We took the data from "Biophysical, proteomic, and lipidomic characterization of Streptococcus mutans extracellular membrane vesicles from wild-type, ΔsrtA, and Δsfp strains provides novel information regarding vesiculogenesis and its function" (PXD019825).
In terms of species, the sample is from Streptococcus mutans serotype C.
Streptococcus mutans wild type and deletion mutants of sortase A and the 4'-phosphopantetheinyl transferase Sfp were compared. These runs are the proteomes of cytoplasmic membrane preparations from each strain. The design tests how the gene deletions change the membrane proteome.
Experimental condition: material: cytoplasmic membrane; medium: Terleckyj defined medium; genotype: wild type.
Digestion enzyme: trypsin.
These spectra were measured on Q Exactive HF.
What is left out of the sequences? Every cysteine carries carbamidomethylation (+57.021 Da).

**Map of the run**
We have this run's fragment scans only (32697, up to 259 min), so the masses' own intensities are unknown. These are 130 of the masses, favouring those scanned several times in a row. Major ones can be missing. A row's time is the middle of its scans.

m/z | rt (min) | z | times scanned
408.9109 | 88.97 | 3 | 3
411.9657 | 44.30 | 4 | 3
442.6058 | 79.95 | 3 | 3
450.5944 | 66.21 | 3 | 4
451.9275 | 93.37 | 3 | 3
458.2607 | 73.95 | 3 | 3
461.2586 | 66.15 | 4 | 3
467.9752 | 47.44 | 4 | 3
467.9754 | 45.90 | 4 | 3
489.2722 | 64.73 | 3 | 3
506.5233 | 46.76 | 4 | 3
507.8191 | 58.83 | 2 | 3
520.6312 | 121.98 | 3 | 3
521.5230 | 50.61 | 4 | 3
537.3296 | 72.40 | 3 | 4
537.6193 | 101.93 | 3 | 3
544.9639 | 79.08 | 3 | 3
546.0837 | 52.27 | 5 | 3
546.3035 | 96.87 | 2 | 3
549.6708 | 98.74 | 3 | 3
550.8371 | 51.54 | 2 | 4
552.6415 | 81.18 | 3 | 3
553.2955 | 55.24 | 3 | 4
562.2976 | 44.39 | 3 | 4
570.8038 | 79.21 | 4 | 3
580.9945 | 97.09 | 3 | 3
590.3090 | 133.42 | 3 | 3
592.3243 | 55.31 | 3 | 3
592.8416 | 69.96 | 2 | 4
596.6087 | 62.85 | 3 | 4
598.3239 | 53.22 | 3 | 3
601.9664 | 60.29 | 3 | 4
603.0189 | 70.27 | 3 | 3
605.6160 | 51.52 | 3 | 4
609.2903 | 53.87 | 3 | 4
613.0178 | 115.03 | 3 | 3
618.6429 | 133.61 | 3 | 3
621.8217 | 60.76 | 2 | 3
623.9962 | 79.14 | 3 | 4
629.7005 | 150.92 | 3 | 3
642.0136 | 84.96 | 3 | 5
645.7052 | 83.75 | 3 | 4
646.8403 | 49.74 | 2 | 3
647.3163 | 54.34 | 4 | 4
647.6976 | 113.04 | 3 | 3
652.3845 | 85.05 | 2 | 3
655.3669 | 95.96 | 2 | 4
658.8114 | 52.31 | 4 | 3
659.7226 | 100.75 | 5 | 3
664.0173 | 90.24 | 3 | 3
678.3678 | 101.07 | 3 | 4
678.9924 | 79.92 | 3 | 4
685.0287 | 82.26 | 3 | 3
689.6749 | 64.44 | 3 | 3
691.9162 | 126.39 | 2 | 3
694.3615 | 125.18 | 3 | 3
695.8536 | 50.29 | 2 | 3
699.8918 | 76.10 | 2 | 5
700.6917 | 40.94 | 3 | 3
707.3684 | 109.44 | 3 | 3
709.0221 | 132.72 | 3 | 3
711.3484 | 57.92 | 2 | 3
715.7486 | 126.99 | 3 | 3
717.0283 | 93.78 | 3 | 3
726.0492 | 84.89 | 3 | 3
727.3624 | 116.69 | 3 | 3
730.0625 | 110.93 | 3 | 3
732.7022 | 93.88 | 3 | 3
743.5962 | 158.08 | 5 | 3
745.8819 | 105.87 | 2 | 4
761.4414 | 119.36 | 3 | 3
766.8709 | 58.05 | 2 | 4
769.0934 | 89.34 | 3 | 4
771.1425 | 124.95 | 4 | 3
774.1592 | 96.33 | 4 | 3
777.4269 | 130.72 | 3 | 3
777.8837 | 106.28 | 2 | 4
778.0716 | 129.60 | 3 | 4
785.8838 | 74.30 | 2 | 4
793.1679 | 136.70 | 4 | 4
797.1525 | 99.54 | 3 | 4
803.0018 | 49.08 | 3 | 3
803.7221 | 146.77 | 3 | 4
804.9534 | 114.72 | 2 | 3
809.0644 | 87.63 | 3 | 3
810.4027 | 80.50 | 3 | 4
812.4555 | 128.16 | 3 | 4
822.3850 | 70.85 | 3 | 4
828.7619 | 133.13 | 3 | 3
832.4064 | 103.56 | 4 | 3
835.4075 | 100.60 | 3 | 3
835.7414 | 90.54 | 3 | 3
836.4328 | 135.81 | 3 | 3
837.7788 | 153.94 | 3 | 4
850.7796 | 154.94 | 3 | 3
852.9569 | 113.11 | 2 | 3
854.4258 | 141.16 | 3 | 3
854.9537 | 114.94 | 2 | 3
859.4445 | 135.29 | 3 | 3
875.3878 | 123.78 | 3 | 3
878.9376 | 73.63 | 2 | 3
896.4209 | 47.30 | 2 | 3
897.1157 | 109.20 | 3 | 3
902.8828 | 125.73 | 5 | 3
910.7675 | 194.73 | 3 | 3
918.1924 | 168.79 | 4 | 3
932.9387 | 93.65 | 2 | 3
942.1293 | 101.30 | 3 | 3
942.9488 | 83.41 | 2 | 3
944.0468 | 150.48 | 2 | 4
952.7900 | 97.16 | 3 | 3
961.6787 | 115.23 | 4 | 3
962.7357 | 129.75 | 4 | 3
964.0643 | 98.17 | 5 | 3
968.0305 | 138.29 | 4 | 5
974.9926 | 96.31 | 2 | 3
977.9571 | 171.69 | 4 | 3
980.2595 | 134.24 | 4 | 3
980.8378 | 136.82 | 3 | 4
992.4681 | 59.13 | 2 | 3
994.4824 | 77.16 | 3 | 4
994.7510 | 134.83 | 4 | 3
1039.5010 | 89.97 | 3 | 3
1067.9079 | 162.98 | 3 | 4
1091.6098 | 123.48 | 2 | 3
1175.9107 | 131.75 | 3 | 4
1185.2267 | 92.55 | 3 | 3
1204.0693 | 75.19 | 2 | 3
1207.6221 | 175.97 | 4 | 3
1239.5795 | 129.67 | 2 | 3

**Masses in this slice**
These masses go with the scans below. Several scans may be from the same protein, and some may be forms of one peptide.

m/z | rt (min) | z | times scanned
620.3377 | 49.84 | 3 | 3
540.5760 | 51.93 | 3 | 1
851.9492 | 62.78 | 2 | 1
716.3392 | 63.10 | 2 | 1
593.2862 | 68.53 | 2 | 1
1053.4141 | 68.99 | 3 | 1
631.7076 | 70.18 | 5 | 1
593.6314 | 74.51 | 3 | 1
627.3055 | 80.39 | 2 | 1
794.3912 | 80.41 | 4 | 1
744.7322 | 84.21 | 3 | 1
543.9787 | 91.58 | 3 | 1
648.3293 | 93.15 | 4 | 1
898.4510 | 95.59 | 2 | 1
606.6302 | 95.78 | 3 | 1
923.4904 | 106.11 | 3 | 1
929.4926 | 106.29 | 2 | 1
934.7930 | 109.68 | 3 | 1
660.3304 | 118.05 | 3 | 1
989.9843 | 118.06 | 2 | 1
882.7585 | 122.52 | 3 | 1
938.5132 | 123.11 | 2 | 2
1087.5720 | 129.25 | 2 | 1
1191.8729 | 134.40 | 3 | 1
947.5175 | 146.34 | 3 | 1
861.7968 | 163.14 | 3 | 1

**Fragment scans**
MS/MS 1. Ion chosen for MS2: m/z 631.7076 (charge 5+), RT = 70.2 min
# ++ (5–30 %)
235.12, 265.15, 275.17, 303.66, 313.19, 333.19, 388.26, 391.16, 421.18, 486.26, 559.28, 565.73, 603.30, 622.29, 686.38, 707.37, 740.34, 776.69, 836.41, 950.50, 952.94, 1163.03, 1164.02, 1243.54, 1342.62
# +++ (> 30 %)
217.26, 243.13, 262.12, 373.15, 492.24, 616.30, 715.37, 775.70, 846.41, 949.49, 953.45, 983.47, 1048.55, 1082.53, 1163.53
What each peak is: 333.19: y(3) +TGR; 559.28: y(5) +PE; 616.30: y(6) +G; 715.37: y(7) +V; 846.41: y(8) +M; 983.47: y(9) +H; 492.24: y(9)++; 1082.53: y(10) +V; 952.94: y(18)++; 1163.03: y(22)++; 775.70: y(22)+++; 603.30: b(5); 235.12: internal PH; 243.13: internal IE; 262.12: internal FN; 373.15: internal EFN-H2O; 391.16: internal EFN; 421.18: internal PHAD; 1163.53: y(22)++ M+1
Suggested sequence: NVIEFNIPHADHGSENQGIVHMVGPETGR
ID confidence: 90%

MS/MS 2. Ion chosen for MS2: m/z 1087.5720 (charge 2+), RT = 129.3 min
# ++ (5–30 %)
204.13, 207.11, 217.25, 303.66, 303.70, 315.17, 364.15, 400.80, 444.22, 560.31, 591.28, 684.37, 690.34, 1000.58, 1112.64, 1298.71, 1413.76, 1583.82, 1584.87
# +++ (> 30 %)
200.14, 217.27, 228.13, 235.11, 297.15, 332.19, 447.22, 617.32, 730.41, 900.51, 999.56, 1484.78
What each peak is: 204.13: y(2) +GK; 332.19: y(4) +GA; 447.22: y(5) +N[Deamidated]; 560.31: y(6) +L; 617.32: y(7) +G; 730.41: y(8) +I; 900.51: y(10) +GL; 1413.76: y(15); 1484.78: y(16) +A; 228.13: b(2) +NI; 315.17: b(3) +S; 591.28: b(5) +FE; 690.34: b(6) +V; 297.15: b(3)-H2O; 444.22: b(4)-H2O; 200.14: a(2); 207.11: internal SF-CO; 235.11: internal SF; 364.15: internal SFE
Suggested sequence: NISFEVADGELVGLIGLN[Deamidated]GAGK
ID confidence: 99%

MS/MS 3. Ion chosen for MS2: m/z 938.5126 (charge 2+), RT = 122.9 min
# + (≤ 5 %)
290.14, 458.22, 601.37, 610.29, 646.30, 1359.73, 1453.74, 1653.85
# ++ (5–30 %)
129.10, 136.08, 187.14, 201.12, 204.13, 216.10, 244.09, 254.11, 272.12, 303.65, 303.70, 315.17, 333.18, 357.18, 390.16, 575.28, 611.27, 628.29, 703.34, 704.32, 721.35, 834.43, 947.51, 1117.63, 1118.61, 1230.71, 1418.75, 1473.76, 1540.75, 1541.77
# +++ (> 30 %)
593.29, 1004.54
What each peak is: 204.13: y(2) +GK; 333.18: y(3) +E; 593.29: y(5) +PY; 721.35: y(6) +Q; 834.43: y(7) +L; 947.51: y(8) +L; 1004.54: y(9) +G; 1117.63: y(10) +I; 1230.71: y(11) +I; 1359.73: y(12) +E; 290.14: b(3) +STT; 646.30: b(6) +INE; 129.10: y(1)-H2O; 315.17: y(3)-H2O; 575.28: y(5)-H2O; 703.34: y(6)-H2O; 704.32: y(6)-NH3; 272.12: b(3)-H2O; 628.29: b(6)-H2O; 216.10: internal NE-CO; 244.09: internal NE; 357.18: internal INE; 390.16: internal PYE; 458.22: internal TINE; 136.08: Y immonium
Suggested sequence: STTINEIIGLLQPYEGK
ID confidence: 90%

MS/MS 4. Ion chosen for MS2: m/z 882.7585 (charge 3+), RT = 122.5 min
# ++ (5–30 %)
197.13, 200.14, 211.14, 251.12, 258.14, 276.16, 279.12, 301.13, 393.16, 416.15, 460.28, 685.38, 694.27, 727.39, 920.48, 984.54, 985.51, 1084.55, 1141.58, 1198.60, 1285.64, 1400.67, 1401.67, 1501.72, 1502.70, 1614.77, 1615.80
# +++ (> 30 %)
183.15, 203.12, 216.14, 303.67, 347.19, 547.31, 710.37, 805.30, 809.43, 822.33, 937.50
What each peak is: 276.16: y(2) +EK; 347.19: y(3) +A; 460.28: y(4) +L; 547.31: y(5) +S; 710.37: y(6) +Y; 809.43: y(7) +V; 937.50: y(8) +Q; 1084.55: y(9) +F; 1141.58: y(10) +G; 1198.60: y(11) +G; 1285.64: y(12) +S; 1400.67: y(13) +D; 1501.72: y(14) +T; 279.12: b(2) +FM; 393.16: b(3) +N; 694.27: b(5) +WD; 822.33: b(6) +Q; 258.14: y(2)-H2O; 920.48: y(8)-NH3; 805.30: b(6)-NH3; 251.12: a(2); 183.15: internal PI-CO; 211.14: internal PI; 416.15: internal NWD; 1401.67: y(13) M+1
Suggested sequence: FMNWDQPILTDSGGFQVYSLAEK
ID confidence: 99%

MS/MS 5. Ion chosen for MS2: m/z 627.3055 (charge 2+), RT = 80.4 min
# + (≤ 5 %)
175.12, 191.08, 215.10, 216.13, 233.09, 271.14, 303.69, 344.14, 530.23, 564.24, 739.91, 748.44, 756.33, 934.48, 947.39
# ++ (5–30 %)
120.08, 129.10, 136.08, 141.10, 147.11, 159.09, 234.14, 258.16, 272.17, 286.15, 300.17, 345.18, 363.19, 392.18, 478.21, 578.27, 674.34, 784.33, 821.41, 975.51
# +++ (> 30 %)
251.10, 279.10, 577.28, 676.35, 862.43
What each peak is: 147.11: y(1) +K; 234.14: y(2) +S; 363.19: y(3) +E; 478.21: y(4) +D; 577.28: y(5) +V; 676.35: y(6) +V; 862.43: y(7) +W; 975.51: y(8) +I; 279.10: b(2) +DY; 392.18: b(3) +I; 129.10: y(1)-H2O; 216.13: y(2)-H2O; 345.18: y(3)-H2O; 251.10: a(2); 215.10: internal VD; 258.16: internal WV-CO; 272.17: internal IW-CO; 286.15: internal WV; 300.17: internal IW; 344.14: internal VDE; 136.08: Y immonium; 159.09: W immonium
Suggested sequence: DYIWVVDESK
ID confidence: 99%

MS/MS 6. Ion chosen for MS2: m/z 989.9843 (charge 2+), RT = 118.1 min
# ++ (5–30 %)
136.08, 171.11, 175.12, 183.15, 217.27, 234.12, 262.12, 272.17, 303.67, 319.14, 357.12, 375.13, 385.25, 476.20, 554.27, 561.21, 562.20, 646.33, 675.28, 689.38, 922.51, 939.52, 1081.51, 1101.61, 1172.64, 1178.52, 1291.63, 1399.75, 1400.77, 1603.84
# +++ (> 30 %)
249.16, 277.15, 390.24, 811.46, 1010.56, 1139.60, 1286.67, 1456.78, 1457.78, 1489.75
What each peak is: 175.12: y(1) +R; 272.17: y(2) +P; 385.25: y(3) +L; 811.46: y(7); 939.52: y(8) +Q; 1010.56: y(9) +A; 1139.60: y(10) +E; 1286.67: y(11) +F; 1399.75: y(12) +I; 1456.78: y(13) +G; 1603.84: y(14) +F; 375.13: b(3) +EMN; 357.12: b(3)-H2O; 561.21: b(5)-H2O; 675.28: b(6)-NH3; 171.11: internal GI; 234.12: internal NF-CO; 262.12: internal NF; 319.14: internal NFG; 1457.78: y(13) M+1
Suggested sequence: EMNFGIFEAQPESLLPR via the M+1 peak
ID confidence: 90%

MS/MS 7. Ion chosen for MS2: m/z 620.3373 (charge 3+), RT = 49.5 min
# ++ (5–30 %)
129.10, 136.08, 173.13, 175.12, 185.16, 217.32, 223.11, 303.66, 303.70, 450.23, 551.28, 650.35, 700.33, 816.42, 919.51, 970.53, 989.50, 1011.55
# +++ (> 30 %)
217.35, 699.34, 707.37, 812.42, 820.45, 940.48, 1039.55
What each peak is: 175.12: y(1) +R; 450.23: y(4) +TSS; 551.28: y(5) +T; 650.35: y(6) +V; 707.37: y(7) +G; 820.45: y(8) +I; 919.51: y(9) +V; 699.34: b(6); 812.42: b(7) +L; 940.48: b(8) +Q; 1039.55: b(9) +V
Suggested sequence: RVQEEGLQVIGVTTSSR
ID confidence: 99%

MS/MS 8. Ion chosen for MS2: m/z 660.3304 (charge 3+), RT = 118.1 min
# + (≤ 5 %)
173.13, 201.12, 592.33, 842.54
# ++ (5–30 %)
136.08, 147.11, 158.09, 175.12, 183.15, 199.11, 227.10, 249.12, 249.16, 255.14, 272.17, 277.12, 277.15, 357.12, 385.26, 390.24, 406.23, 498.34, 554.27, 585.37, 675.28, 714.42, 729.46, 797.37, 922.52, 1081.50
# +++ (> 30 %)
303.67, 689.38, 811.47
What each peak is: 175.12: y(1) +R; 272.17: y(2) +P; 385.26: y(3) +L; 498.34: y(4) +L; 585.37: y(5) +S; 714.42: y(6) +E; 811.47: y(7) +P; 406.23: y(7)++; 158.09: y(1)-NH3; 255.14: y(2)-NH3; 357.12: b(3)-H2O; 675.28: b(6)-NH3; 173.13: internal SL-CO; 199.11: internal PE-CO; 201.12: internal SL; 227.10: internal PE; 249.12: internal FE-CO; 277.12: internal FE
Suggested sequence: EMNFGIFEAQPESLLPR via the M+1 peak
ID confidence: 90%

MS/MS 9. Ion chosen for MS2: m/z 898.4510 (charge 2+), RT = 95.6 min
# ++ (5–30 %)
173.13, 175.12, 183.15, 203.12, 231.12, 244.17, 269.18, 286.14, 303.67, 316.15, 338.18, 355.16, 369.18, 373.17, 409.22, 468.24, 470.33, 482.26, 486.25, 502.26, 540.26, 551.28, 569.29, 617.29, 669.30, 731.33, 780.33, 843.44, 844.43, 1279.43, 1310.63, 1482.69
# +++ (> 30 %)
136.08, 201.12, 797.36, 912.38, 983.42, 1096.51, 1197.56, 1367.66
What each peak is: 175.12: y(1) +R; 338.18: y(2) +Y; 409.22: y(3) +A; 540.26: y(4) +M; 669.30: y(5) +E; 797.36: y(6) +Q; 912.38: y(7) +D; 983.42: y(8) +A; 1096.51: y(9) +L; 1197.56: y(10) +T; 1310.63: y(11) +L; 1367.66: y(12) +G; 1482.69: y(13) +D; 201.12: b(2) +IS; 486.25: b(5) +IDG; 780.33: y(6)-NH3; 468.24: b(5)-H2O; 173.13: a(2); 286.14: internal IDG; 316.15: internal SID; 373.17: internal SIDG; 136.08: Y immonium
Suggested sequence: ISIDGLTLADQEMAYR
ID confidence: 99%

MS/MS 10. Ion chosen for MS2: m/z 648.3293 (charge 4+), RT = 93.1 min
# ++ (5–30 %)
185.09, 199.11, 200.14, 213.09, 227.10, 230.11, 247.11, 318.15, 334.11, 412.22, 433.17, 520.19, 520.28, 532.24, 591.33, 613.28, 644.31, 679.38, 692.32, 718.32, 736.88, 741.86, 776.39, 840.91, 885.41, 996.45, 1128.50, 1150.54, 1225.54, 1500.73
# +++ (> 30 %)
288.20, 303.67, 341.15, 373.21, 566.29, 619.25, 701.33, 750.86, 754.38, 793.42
What each peak is: 288.20: y(2) +IR; 566.29: y(4) +YD; 679.38: y(5) +I; 793.42: y(6) +N; 1150.54: b(10); 644.31: b(11)++ +H; 701.33: b(12)++ +N; 1500.73: b(13) +V; 750.86: b(13)++; 776.39: y(6)-NH3; 692.32: b(12)-H2O++; 741.86: b(13)-H2O++; 840.91: b(15)-H2O++; 412.22: internal NVPT
Suggested sequence: RPDLTFGTFDHNVPTVNIYDIR
ID confidence: 90%

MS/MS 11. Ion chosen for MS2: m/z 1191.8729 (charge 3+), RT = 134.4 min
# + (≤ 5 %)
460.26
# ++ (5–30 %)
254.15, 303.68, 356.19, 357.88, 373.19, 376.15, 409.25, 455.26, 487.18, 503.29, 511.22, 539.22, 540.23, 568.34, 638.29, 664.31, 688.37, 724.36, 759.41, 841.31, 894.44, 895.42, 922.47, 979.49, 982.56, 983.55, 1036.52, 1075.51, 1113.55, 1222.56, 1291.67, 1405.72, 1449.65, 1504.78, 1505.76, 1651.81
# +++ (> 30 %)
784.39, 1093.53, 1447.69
What each peak is: 409.25: y(3) +YVK; 784.39: y(6) +PYD; 1075.51: y(8) +YQ; 1222.56: y(9) +F; 1447.69: y(11) +PQ; 724.36: y(11)++; 1113.55: b(11); 894.44: y(7)-H2O; 895.42: y(7)-NH3; 254.15: b(3)-H2O; 356.19: internal IQN; 373.19: internal PQF; 376.15: internal PYD; 539.22: internal PYDY; 638.29: internal PYDYV; 664.31: internal PQFYQ
Suggested sequence: AISIQNNLGSDIMMSFDECPQFYQPYDYVK
ID confidence: 60%

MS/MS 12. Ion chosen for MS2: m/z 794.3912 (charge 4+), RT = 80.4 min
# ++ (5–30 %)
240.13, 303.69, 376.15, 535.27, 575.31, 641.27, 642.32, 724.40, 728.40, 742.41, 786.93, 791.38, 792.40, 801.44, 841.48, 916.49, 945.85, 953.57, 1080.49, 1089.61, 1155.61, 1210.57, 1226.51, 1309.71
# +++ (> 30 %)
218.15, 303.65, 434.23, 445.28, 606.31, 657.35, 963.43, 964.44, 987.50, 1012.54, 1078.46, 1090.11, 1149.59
What each peak is: 434.23: y(4); 535.27: y(5) +T; 606.31: y(6) +A; 303.65: y(6)++; 791.38: y(8) +GQ; 963.43: y(10) +GD; 1078.46: y(11) +D; 953.57: b(9); 240.13: b(2)-H2O; 916.49: b(16)-NH3++
Suggested sequence: EKGALELVIKPYDTYQTFDGDGQATSAEK
ID confidence: 90%
Another precursor seems to contribute: VIMPLENPKREDGPLIILHGNLAPDGAVAK (4+, m/z 795.19): 218.15: y(2); 445.28: y(5); 657.35: y(7); 1012.54: y(11); 1149.59: y(12)

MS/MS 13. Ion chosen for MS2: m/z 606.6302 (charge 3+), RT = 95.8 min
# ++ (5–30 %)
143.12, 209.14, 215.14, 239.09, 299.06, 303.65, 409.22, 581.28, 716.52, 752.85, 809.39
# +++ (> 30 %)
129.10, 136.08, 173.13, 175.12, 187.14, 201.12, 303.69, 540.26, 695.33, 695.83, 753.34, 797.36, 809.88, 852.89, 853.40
Relative to scan 9, the neutral mass is about 21.98 Da heavier. The peaks in common include scan 9's b(2), y(1), y(3), y(4) and y(6).
What each peak is: 175.12: y(1) +R; 409.22: y(3) +AY; 540.26: y(4) +M; 797.36: y(6) +QE; 695.33: y(12)++; 752.85: y(13)++ +D; 809.39: y(14)++ +I; 852.89: y(15)++ +S; 201.12: b(2) +IS; 173.13: a(2); 187.14: internal LT-CO; 215.14: internal LT; 136.08: Y immonium; 695.83: y(12)++ M+1; 853.40: y(15)++ M+1
Suggested sequence: ISIDGLTLADQEMAYR with a sodium ion in place of a proton (+21.982 Da) (unlocalised)
ID confidence: 90%

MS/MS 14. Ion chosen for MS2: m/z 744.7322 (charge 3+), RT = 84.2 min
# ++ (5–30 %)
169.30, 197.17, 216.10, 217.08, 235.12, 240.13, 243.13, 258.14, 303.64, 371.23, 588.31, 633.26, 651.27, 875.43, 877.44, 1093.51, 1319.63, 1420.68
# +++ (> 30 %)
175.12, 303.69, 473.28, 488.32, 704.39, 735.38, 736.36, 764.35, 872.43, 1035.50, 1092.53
What each peak is: 175.12: y(1) +R; 473.28: y(4) +GLQ; 588.31: y(5) +D; 735.38: y(6) +F; 872.43: y(7) +H; 1035.50: y(8) +Y; 1092.53: y(9) +G; 1319.63: y(11) +NL; 1420.68: y(12) +T; 258.14: b(2) +KE; 371.23: b(3) +L; 240.13: b(2)-H2O; 216.10: internal SQ; 243.13: internal EL
Suggested sequence: KELISQLTNLGYHFDGLQR
ID confidence: 99%

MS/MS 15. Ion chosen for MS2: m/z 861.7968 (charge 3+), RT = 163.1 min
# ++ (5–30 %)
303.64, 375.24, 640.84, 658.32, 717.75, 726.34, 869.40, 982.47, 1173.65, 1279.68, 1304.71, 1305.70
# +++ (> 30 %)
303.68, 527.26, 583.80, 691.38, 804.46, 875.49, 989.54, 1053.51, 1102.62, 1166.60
What each peak is: 375.24: y(3) +LSR; 691.38: y(6) +STQ; 804.46: y(7) +L; 875.49: y(8) +A; 989.54: y(9) +N; 1102.62: y(10) +I; 1173.65: y(11) +A; 1304.71: y(12) +M; 869.40: b(8); 982.47: b(9) +I; 1053.51: b(10) +A; 1166.60: b(11) +I; 1279.68: b(12) +L
Suggested sequence: LPQADNETIAILMAINALSTQLSR
ID confidence: 99%

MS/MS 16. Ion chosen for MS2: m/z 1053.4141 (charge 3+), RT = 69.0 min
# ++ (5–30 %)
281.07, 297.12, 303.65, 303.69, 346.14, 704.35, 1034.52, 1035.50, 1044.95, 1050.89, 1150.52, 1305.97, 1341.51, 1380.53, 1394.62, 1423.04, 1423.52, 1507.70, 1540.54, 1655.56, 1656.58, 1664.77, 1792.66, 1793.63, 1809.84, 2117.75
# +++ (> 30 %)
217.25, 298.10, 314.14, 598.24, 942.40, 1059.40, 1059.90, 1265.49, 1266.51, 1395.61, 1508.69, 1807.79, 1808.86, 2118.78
What each peak is: nothing assigned
Suggested sequence: no confident match

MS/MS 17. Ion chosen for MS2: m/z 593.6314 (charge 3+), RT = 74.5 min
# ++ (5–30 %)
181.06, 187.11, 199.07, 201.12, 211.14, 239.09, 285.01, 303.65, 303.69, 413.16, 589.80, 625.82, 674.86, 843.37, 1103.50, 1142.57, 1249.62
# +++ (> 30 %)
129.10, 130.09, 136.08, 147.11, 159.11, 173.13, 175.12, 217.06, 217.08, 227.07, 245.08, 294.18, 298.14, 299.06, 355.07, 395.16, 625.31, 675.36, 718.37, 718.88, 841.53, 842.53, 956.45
What each peak is: 147.11: y(1) +K; 294.18: y(2) +F; 589.80: y(9)++; 1249.62: y(10) +A; 625.31: y(10)++; 674.86: y(11)++ +V; 718.37: y(12)++ +S; 245.08: b(2) +ED; 129.10: y(1)-H2O; 130.09: y(1)-NH3; 227.07: b(2)-H2O; 413.16: b(4)-H2O; 217.08: a(2)
Suggested sequence: EDVSVAGWDREQLFK
ID confidence: 99%

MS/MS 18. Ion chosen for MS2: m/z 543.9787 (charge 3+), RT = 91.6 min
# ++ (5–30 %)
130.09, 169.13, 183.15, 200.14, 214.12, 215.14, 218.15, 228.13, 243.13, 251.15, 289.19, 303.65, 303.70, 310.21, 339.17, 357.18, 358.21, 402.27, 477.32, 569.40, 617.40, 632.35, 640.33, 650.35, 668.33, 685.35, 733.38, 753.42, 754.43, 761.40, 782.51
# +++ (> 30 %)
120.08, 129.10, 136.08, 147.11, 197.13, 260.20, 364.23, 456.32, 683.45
What each peak is: 147.11: y(1) +K; 260.20: y(2) +L; 456.32: y(4) +PV; 569.40: y(5) +I; 683.45: y(6) +N; 782.51: y(7) +V; 243.13: b(2) +IE; 357.18: b(3) +N; 685.35: b(7); 129.10: y(1)-H2O; 130.09: y(1)-NH3; 339.17: b(3)-H2O; 668.33: b(7)-NH3; 215.14: a(2); 169.13: internal PV-CO; 197.13: internal PV; 200.14: internal NL-CO; 214.12: internal VN; 228.13: internal NL; 310.21: internal IPV; 136.08: Y immonium
Suggested sequence: IENLTGGYVNIPVLK
ID confidence: 99%
Another precursor seems to contribute: LLHIFEIETELAAK (3+, m/z 542.97): 218.15: y(2); 289.19: y(3); 364.23: b(3); 402.27: y(4); 477.32: b(4); 753.42: b(6); 761.40: y(7)

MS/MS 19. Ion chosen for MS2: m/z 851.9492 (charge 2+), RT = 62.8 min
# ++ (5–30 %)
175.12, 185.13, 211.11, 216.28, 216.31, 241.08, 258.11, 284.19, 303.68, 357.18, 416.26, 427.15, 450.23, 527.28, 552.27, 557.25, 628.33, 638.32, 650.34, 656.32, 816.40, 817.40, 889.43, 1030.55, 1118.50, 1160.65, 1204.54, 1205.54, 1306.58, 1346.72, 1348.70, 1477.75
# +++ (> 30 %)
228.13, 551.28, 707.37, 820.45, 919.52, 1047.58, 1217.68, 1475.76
Compared with scan 7, the neutral mass is about 156.11 Da lighter. The peaks in common include that scan's y(1), y(4), y(5), y(6), y(7), y(8) and y(9). Shifted by that mass: that scan's b(7) to 656.32 (b(6) here).
What each peak is: 175.12: y(1) +R; 450.23: y(4) +TSS; 551.28: y(5) +T; 650.34: y(6) +V; 707.37: y(7) +G; 820.45: y(8) +I; 919.52: y(9) +V; 1047.58: y(10) +Q; 1217.68: y(12) +GL; 1346.72: y(13) +E; 1475.76: y(14) +E; 228.13: b(2) +VQ; 357.18: b(3) +E; 656.32: b(6) +EGL; 1030.55: y(10)-NH3; 211.11: b(2)-NH3; 638.32: b(6)-H2O; 628.33: a(6); 258.11: internal QE
Suggested sequence: VQEEGLQVIGVTTSSR
ID confidence: 99%

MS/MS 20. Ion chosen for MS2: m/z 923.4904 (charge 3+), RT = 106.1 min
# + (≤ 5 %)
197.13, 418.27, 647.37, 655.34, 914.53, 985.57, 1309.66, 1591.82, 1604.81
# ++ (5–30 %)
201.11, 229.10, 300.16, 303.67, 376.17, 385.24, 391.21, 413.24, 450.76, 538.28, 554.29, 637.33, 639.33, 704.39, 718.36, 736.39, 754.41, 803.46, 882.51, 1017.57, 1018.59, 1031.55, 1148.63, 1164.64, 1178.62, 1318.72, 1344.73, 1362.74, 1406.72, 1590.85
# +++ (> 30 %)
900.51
What each peak is: 418.27: y(4); 647.37: y(6) +TQ; 704.39: y(7) +G; 803.46: y(8) +V; 900.51: y(9) +P; 450.76: y(9)++; 1031.55: y(10) +M; 1178.62: y(11) +F; 1309.66: y(12) +M; 655.34: y(12)++; 1406.72: y(13) +P; 1604.81: y(15) +PT; 300.16: b(3) +LGE; 413.24: b(4) +I; 1017.57: b(10); 1164.64: b(11) +F; 1362.74: b(13) +PT; 882.51: y(9)-H2O; 1344.73: b(13)-H2O; 385.24: a(4); 197.13: internal PV; 201.11: internal PM-CO; 229.10: internal PM; 376.17: internal PMF; 391.21: internal PHGV; 538.28: internal PHGVF; 554.29: internal PVGTQA
Suggested sequence: LGEIITPHGVFPTPMFMPVGTQATVK
ID confidence: 99%

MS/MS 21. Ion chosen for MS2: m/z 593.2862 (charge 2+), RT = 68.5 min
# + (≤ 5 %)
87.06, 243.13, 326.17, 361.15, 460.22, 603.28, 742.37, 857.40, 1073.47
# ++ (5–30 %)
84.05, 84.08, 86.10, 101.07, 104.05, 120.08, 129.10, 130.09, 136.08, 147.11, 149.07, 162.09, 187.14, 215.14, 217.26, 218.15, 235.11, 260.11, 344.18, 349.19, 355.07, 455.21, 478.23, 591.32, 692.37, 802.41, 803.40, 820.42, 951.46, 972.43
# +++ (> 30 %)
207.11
What each peak is: 147.11: y(1) +K; 218.15: y(2) +A; 349.19: y(3) +M; 478.23: y(4) +E; 591.32: y(5) +L; 692.37: y(6) +T; 820.42: y(7) +Q; 951.46: y(8) +M; 235.11: b(2) +SF; 129.10: y(1)-H2O; 130.09: y(1)-NH3; 460.22: y(4)-H2O; 802.41: y(7)-H2O; 803.40: y(7)-NH3; 207.11: a(2); 187.14: internal TL-CO; 215.14: internal TL; 243.13: internal LE; 260.11: internal MQ; 326.17: internal TLE-H2O; 344.18: internal TLE; 361.15: internal MQT; 84.05: E-H2O immonium; 84.08: K-NH3 immonium; 86.10: L/I immonium; 101.07: Q immonium; 104.05: M immonium; 120.08: F immonium
Suggested sequence: SFMQTLEMAK
ID confidence: 99%

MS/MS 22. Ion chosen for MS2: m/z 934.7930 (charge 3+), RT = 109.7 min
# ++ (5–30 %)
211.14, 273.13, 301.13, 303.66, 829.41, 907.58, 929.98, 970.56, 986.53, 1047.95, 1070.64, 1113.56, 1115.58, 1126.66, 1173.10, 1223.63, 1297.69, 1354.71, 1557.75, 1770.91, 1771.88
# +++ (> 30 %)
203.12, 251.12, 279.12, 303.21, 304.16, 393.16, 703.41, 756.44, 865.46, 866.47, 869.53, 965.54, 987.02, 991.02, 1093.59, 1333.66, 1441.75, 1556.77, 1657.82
Compared with scan 4, this peptide measures about 156.10 Da heavier. Shared peaks include scan 4's b(2) and b(3). Shifted by that mass: scan 4's y(5) to 703.41 (y(6) here), y(6) to 866.47 (y(7) here), y(7) to 965.54 (y(8) here), y(8) to 1093.59 (y(9) here), y(10) to 1297.69 (y(11) here).
What each peak is: 303.21: y(2) +KR; 703.41: y(6); 866.47: y(7) +Y; 965.54: y(8) +V; 1093.59: y(9) +Q; 1297.69: y(11) +GF; 1354.71: y(12) +G; 1441.75: y(13) +S; 1556.77: y(14) +D; 1657.82: y(15) +T; 829.41: y(15)++; 1770.91: y(16) +L; 991.02: y(18)++ +PI; 279.12: b(2) +FM; 393.16: b(3) +N; 1223.63: y(10)-NH3; 251.12: a(2); 211.14: internal PI; 273.13: internal NW-CO; 301.13: internal NW
Suggested sequence: FMNWDQPILTDSGGFQVYSLAEKR
ID confidence: 99%

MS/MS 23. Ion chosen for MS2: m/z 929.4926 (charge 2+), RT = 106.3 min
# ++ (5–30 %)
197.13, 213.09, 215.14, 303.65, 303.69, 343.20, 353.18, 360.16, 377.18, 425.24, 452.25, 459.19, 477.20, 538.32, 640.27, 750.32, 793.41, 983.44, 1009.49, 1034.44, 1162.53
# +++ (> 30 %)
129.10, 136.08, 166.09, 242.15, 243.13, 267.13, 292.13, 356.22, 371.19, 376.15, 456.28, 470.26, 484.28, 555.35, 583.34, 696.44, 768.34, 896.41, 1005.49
What each peak is: 166.09: y(1) +F; 267.13: y(2) +T; 1034.44: y(8); 1162.53: y(9) +K; 242.15: b(3) +GAL; 371.19: b(4) +E; 484.28: b(5) +L; 583.34: b(6) +V; 377.18: y(3)-H2O; 353.18: b(4)-H2O; 343.20: a(4); 456.28: a(5); 555.35: a(6); 215.14: internal LE-CO; 243.13: internal LE; 292.13: internal YQ; 356.22: internal LEL; 376.15: internal PYD; 477.20: internal PYDT; 136.08: Y immonium
Suggested sequence: GALELVIKPYDTYQTF
ID confidence: 90%

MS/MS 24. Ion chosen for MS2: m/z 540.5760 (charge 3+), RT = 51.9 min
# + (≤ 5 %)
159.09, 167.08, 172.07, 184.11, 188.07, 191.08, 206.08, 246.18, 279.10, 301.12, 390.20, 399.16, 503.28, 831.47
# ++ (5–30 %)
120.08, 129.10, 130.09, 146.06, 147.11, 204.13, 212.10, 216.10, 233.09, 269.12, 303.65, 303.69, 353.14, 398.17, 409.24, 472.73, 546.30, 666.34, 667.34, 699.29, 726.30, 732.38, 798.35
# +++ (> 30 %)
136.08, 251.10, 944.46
What each peak is: 147.11: y(1) +K; 246.18: y(2) +V; 409.24: y(3) +Y; 546.30: y(4) +H; 732.38: y(5) +W; 944.46: y(7) +PD; 472.73: y(7)++; 279.10: b(2) +DY; 129.10: y(1)-H2O; 130.09: y(1)-NH3; 251.10: a(2); 172.07: internal NG; 184.11: internal PN-CO; 212.10: internal PN; 269.12: internal PNG; 398.17: internal PNGE; 399.16: internal PDW; 699.29: internal PDWHY; 136.08: Y immonium; 159.09: W immonium
Suggested sequence: DYPNGEPDWHYVK
ID confidence: 99%

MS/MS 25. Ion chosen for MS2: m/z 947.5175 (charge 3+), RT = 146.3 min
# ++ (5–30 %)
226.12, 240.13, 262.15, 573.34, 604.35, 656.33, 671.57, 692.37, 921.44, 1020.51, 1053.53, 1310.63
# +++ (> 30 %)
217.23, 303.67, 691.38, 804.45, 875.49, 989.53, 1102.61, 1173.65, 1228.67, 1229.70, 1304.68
Relative to scan 15, this peptide measures about 257.16 Da heavier. Recurring here: that scan's y(6), y(7), y(8), y(9), y(10) and y(11).
What each peak is: 262.15: y(2) +SR; 604.35: y(5) +TQL; 691.38: y(6) +S; 804.45: y(7) +L; 875.49: y(8) +A; 989.53: y(9) +N; 1102.61: y(10) +I; 1173.65: y(11) +A; 1304.68: y(12) +M; 240.13: b(2)-H2O; 226.12: internal PQ
Suggested sequence: EKLPQADNETIAILMAINALSTQLSR
ID confidence: 90%

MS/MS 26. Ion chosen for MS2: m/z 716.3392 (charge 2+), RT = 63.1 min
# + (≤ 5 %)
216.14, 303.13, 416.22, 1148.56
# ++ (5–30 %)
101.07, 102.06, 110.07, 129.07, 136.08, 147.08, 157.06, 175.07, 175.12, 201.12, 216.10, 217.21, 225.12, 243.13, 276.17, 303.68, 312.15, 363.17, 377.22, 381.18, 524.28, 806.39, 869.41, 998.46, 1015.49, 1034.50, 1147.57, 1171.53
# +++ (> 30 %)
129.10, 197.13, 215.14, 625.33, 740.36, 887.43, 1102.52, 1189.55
What each peak is: 175.12: y(1) +R; 276.17: y(2) +T; 377.22: y(3) +T; 524.28: y(4) +F; 625.33: y(5) +T; 740.36: y(6) +D; 887.43: y(7) +F; 1015.49: y(8) +Q; 1102.52: y(9) +S; 1189.55: y(10) +S; 243.13: b(2) +EL; 869.41: y(7)-H2O; 998.46: y(8)-NH3; 225.12: b(2)-H2O; 312.15: b(3)-H2O; 102.06: a(1); 215.14: a(2); 147.08: internal SS-CO; 157.06: internal SS-H2O; 175.07: internal SS; 201.12: internal LS; 216.10: internal SQ; 303.13: internal SSQ; 363.17: internal SQF; 416.22: internal LSSQ; 101.07: Q immonium
Suggested sequence: ELSSQFDTFTTR
ID confidence: 99%

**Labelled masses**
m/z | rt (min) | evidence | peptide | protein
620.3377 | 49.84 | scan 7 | RVQEEGLQVIGVTTSSR | rpiA
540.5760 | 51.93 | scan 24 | DYPNGEPDWHYVK | Aminoacyltransferase FemA (A0AAX1K4X7)
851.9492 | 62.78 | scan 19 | VQEEGLQVIGVTTSSR | rpiA
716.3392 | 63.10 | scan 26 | ELSSQFDTFTTR | Aminoacyltransferase FemA (A0AAX1K4X7)
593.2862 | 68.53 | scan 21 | SFMQTLEMAK | Aminoacyltransferase FemA (A0AAX1K4X7)
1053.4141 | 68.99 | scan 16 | unassigned | -
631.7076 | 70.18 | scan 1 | NVIEFNIPHADHGSENQGIVHMVGPETGR | leuC
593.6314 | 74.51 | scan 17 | EDVSVAGWDREQLFK | gatC
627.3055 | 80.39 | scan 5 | DYIWVVDESK | rpiA
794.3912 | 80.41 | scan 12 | EKGALELVIKPYDTYQTFDGDGQATSAEK | Aminoacyltransferase FemA (A0AAX1K4X7)
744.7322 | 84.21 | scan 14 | KELISQLTNLGYHFDGLQR | Aminoacyltransferase FemA (A0AAX1K4X7)
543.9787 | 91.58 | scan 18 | IENLTGGYVNIPVLK | ABC transporter ATP-binding protein (A0AAX1K0Q1)
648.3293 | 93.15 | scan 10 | RPDLTFGTFDHNVPTVNIYDIR | leuC
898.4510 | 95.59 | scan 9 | ISIDGLTLADQEMAYR | ABC transporter ATP-binding protein (A0AAX1K0Q1)
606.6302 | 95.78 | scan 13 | ISIDGLTLADQEMAYR and a sodium ion in place of a proton (+21.982 Da), position not fixed by the fragments | ABC transporter ATP-binding protein (A0AAX1K0Q1)
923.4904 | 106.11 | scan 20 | LGEIITPHGVFPTPMFMPVGTQATVK | tgt
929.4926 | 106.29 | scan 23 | GALELVIKPYDTYQTF | Aminoacyltransferase FemA (A0AAX1K4X7)
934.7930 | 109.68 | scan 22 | FMNWDQPILTDSGGFQVYSLAEKR | tgt
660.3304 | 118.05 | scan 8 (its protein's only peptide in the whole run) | EMNFGIFEAQPESLLPR via the M+1 peak | Histidine phosphatase family protein (A0AAX1K3P8) (rests on one peptide)
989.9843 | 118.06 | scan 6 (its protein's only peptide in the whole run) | EMNFGIFEAQPESLLPR via the M+1 peak | Histidine phosphatase family protein (A0AAX1K3P8) (rests on one peptide)
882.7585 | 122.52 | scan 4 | FMNWDQPILTDSGGFQVYSLAEK | tgt
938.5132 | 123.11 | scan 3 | STTINEIIGLLQPYEGK | ABC transporter ATP-binding protein (A0AAX1K0Q1)
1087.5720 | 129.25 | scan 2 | NISFEVADGELVGLIGLN[Deamidated]GAGK | ABC transporter ATP-binding protein (A0AAX1K0Q1)
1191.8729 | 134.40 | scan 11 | AISIQNNLGSDIMMSFDECPQFYQPYDYVK (uncertain) | tgt, if the peptide is right
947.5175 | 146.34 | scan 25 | EKLPQADNETIAILMAINALSTQLSR | Cell division protein ZapA (A0AAX1K245)
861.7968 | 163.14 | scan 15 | LPQADNETIAILMAINALSTQLSR | Cell division protein ZapA (A0AAX1K245)

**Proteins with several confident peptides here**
- Scans 1 and 10: 2 peptides of 3-isopropylmalate dehydratase large subunit (leuC, Q8DTG4). These scans cover residues 54-75 and 89-117 of its 461 residues.
- Scans 2, 3, 9, 13 and 18: 4 peptides of ABC transporter ATP-binding protein (IGS65_005805, A0AAX1K0Q1). These scans cover residues 4-73 of its 241 residues.
- Scans 4, 20 and 22: 3 peptides of Queuine tRNA-ribosyltransferase (tgt, Q8DVZ3). These scans cover residues 21-46 and 86-109 of its 380 residues. Scan 11 may belong here too.
- Scans 5, 7 and 19: 3 peptides of Ribose-5-phosphate isomerase A (rpiA, Q8DTT9). These scans cover residues 40-56 and 113-122 of its 225 residues.
- Scans 12, 14, 21, 23, 24 and 26: 6 peptides of Aminoacyltransferase FemA (IGS65_004445, A0AAX1K4X7). These scans cover residues 22-31, 95-155 and 279-290 of its 410 residues.
- Scans 15 and 25: 2 peptides of Cell division protein ZapA (IGS65_009120, A0AAX1K245). These scans cover residues 43-68 of its 101 residues.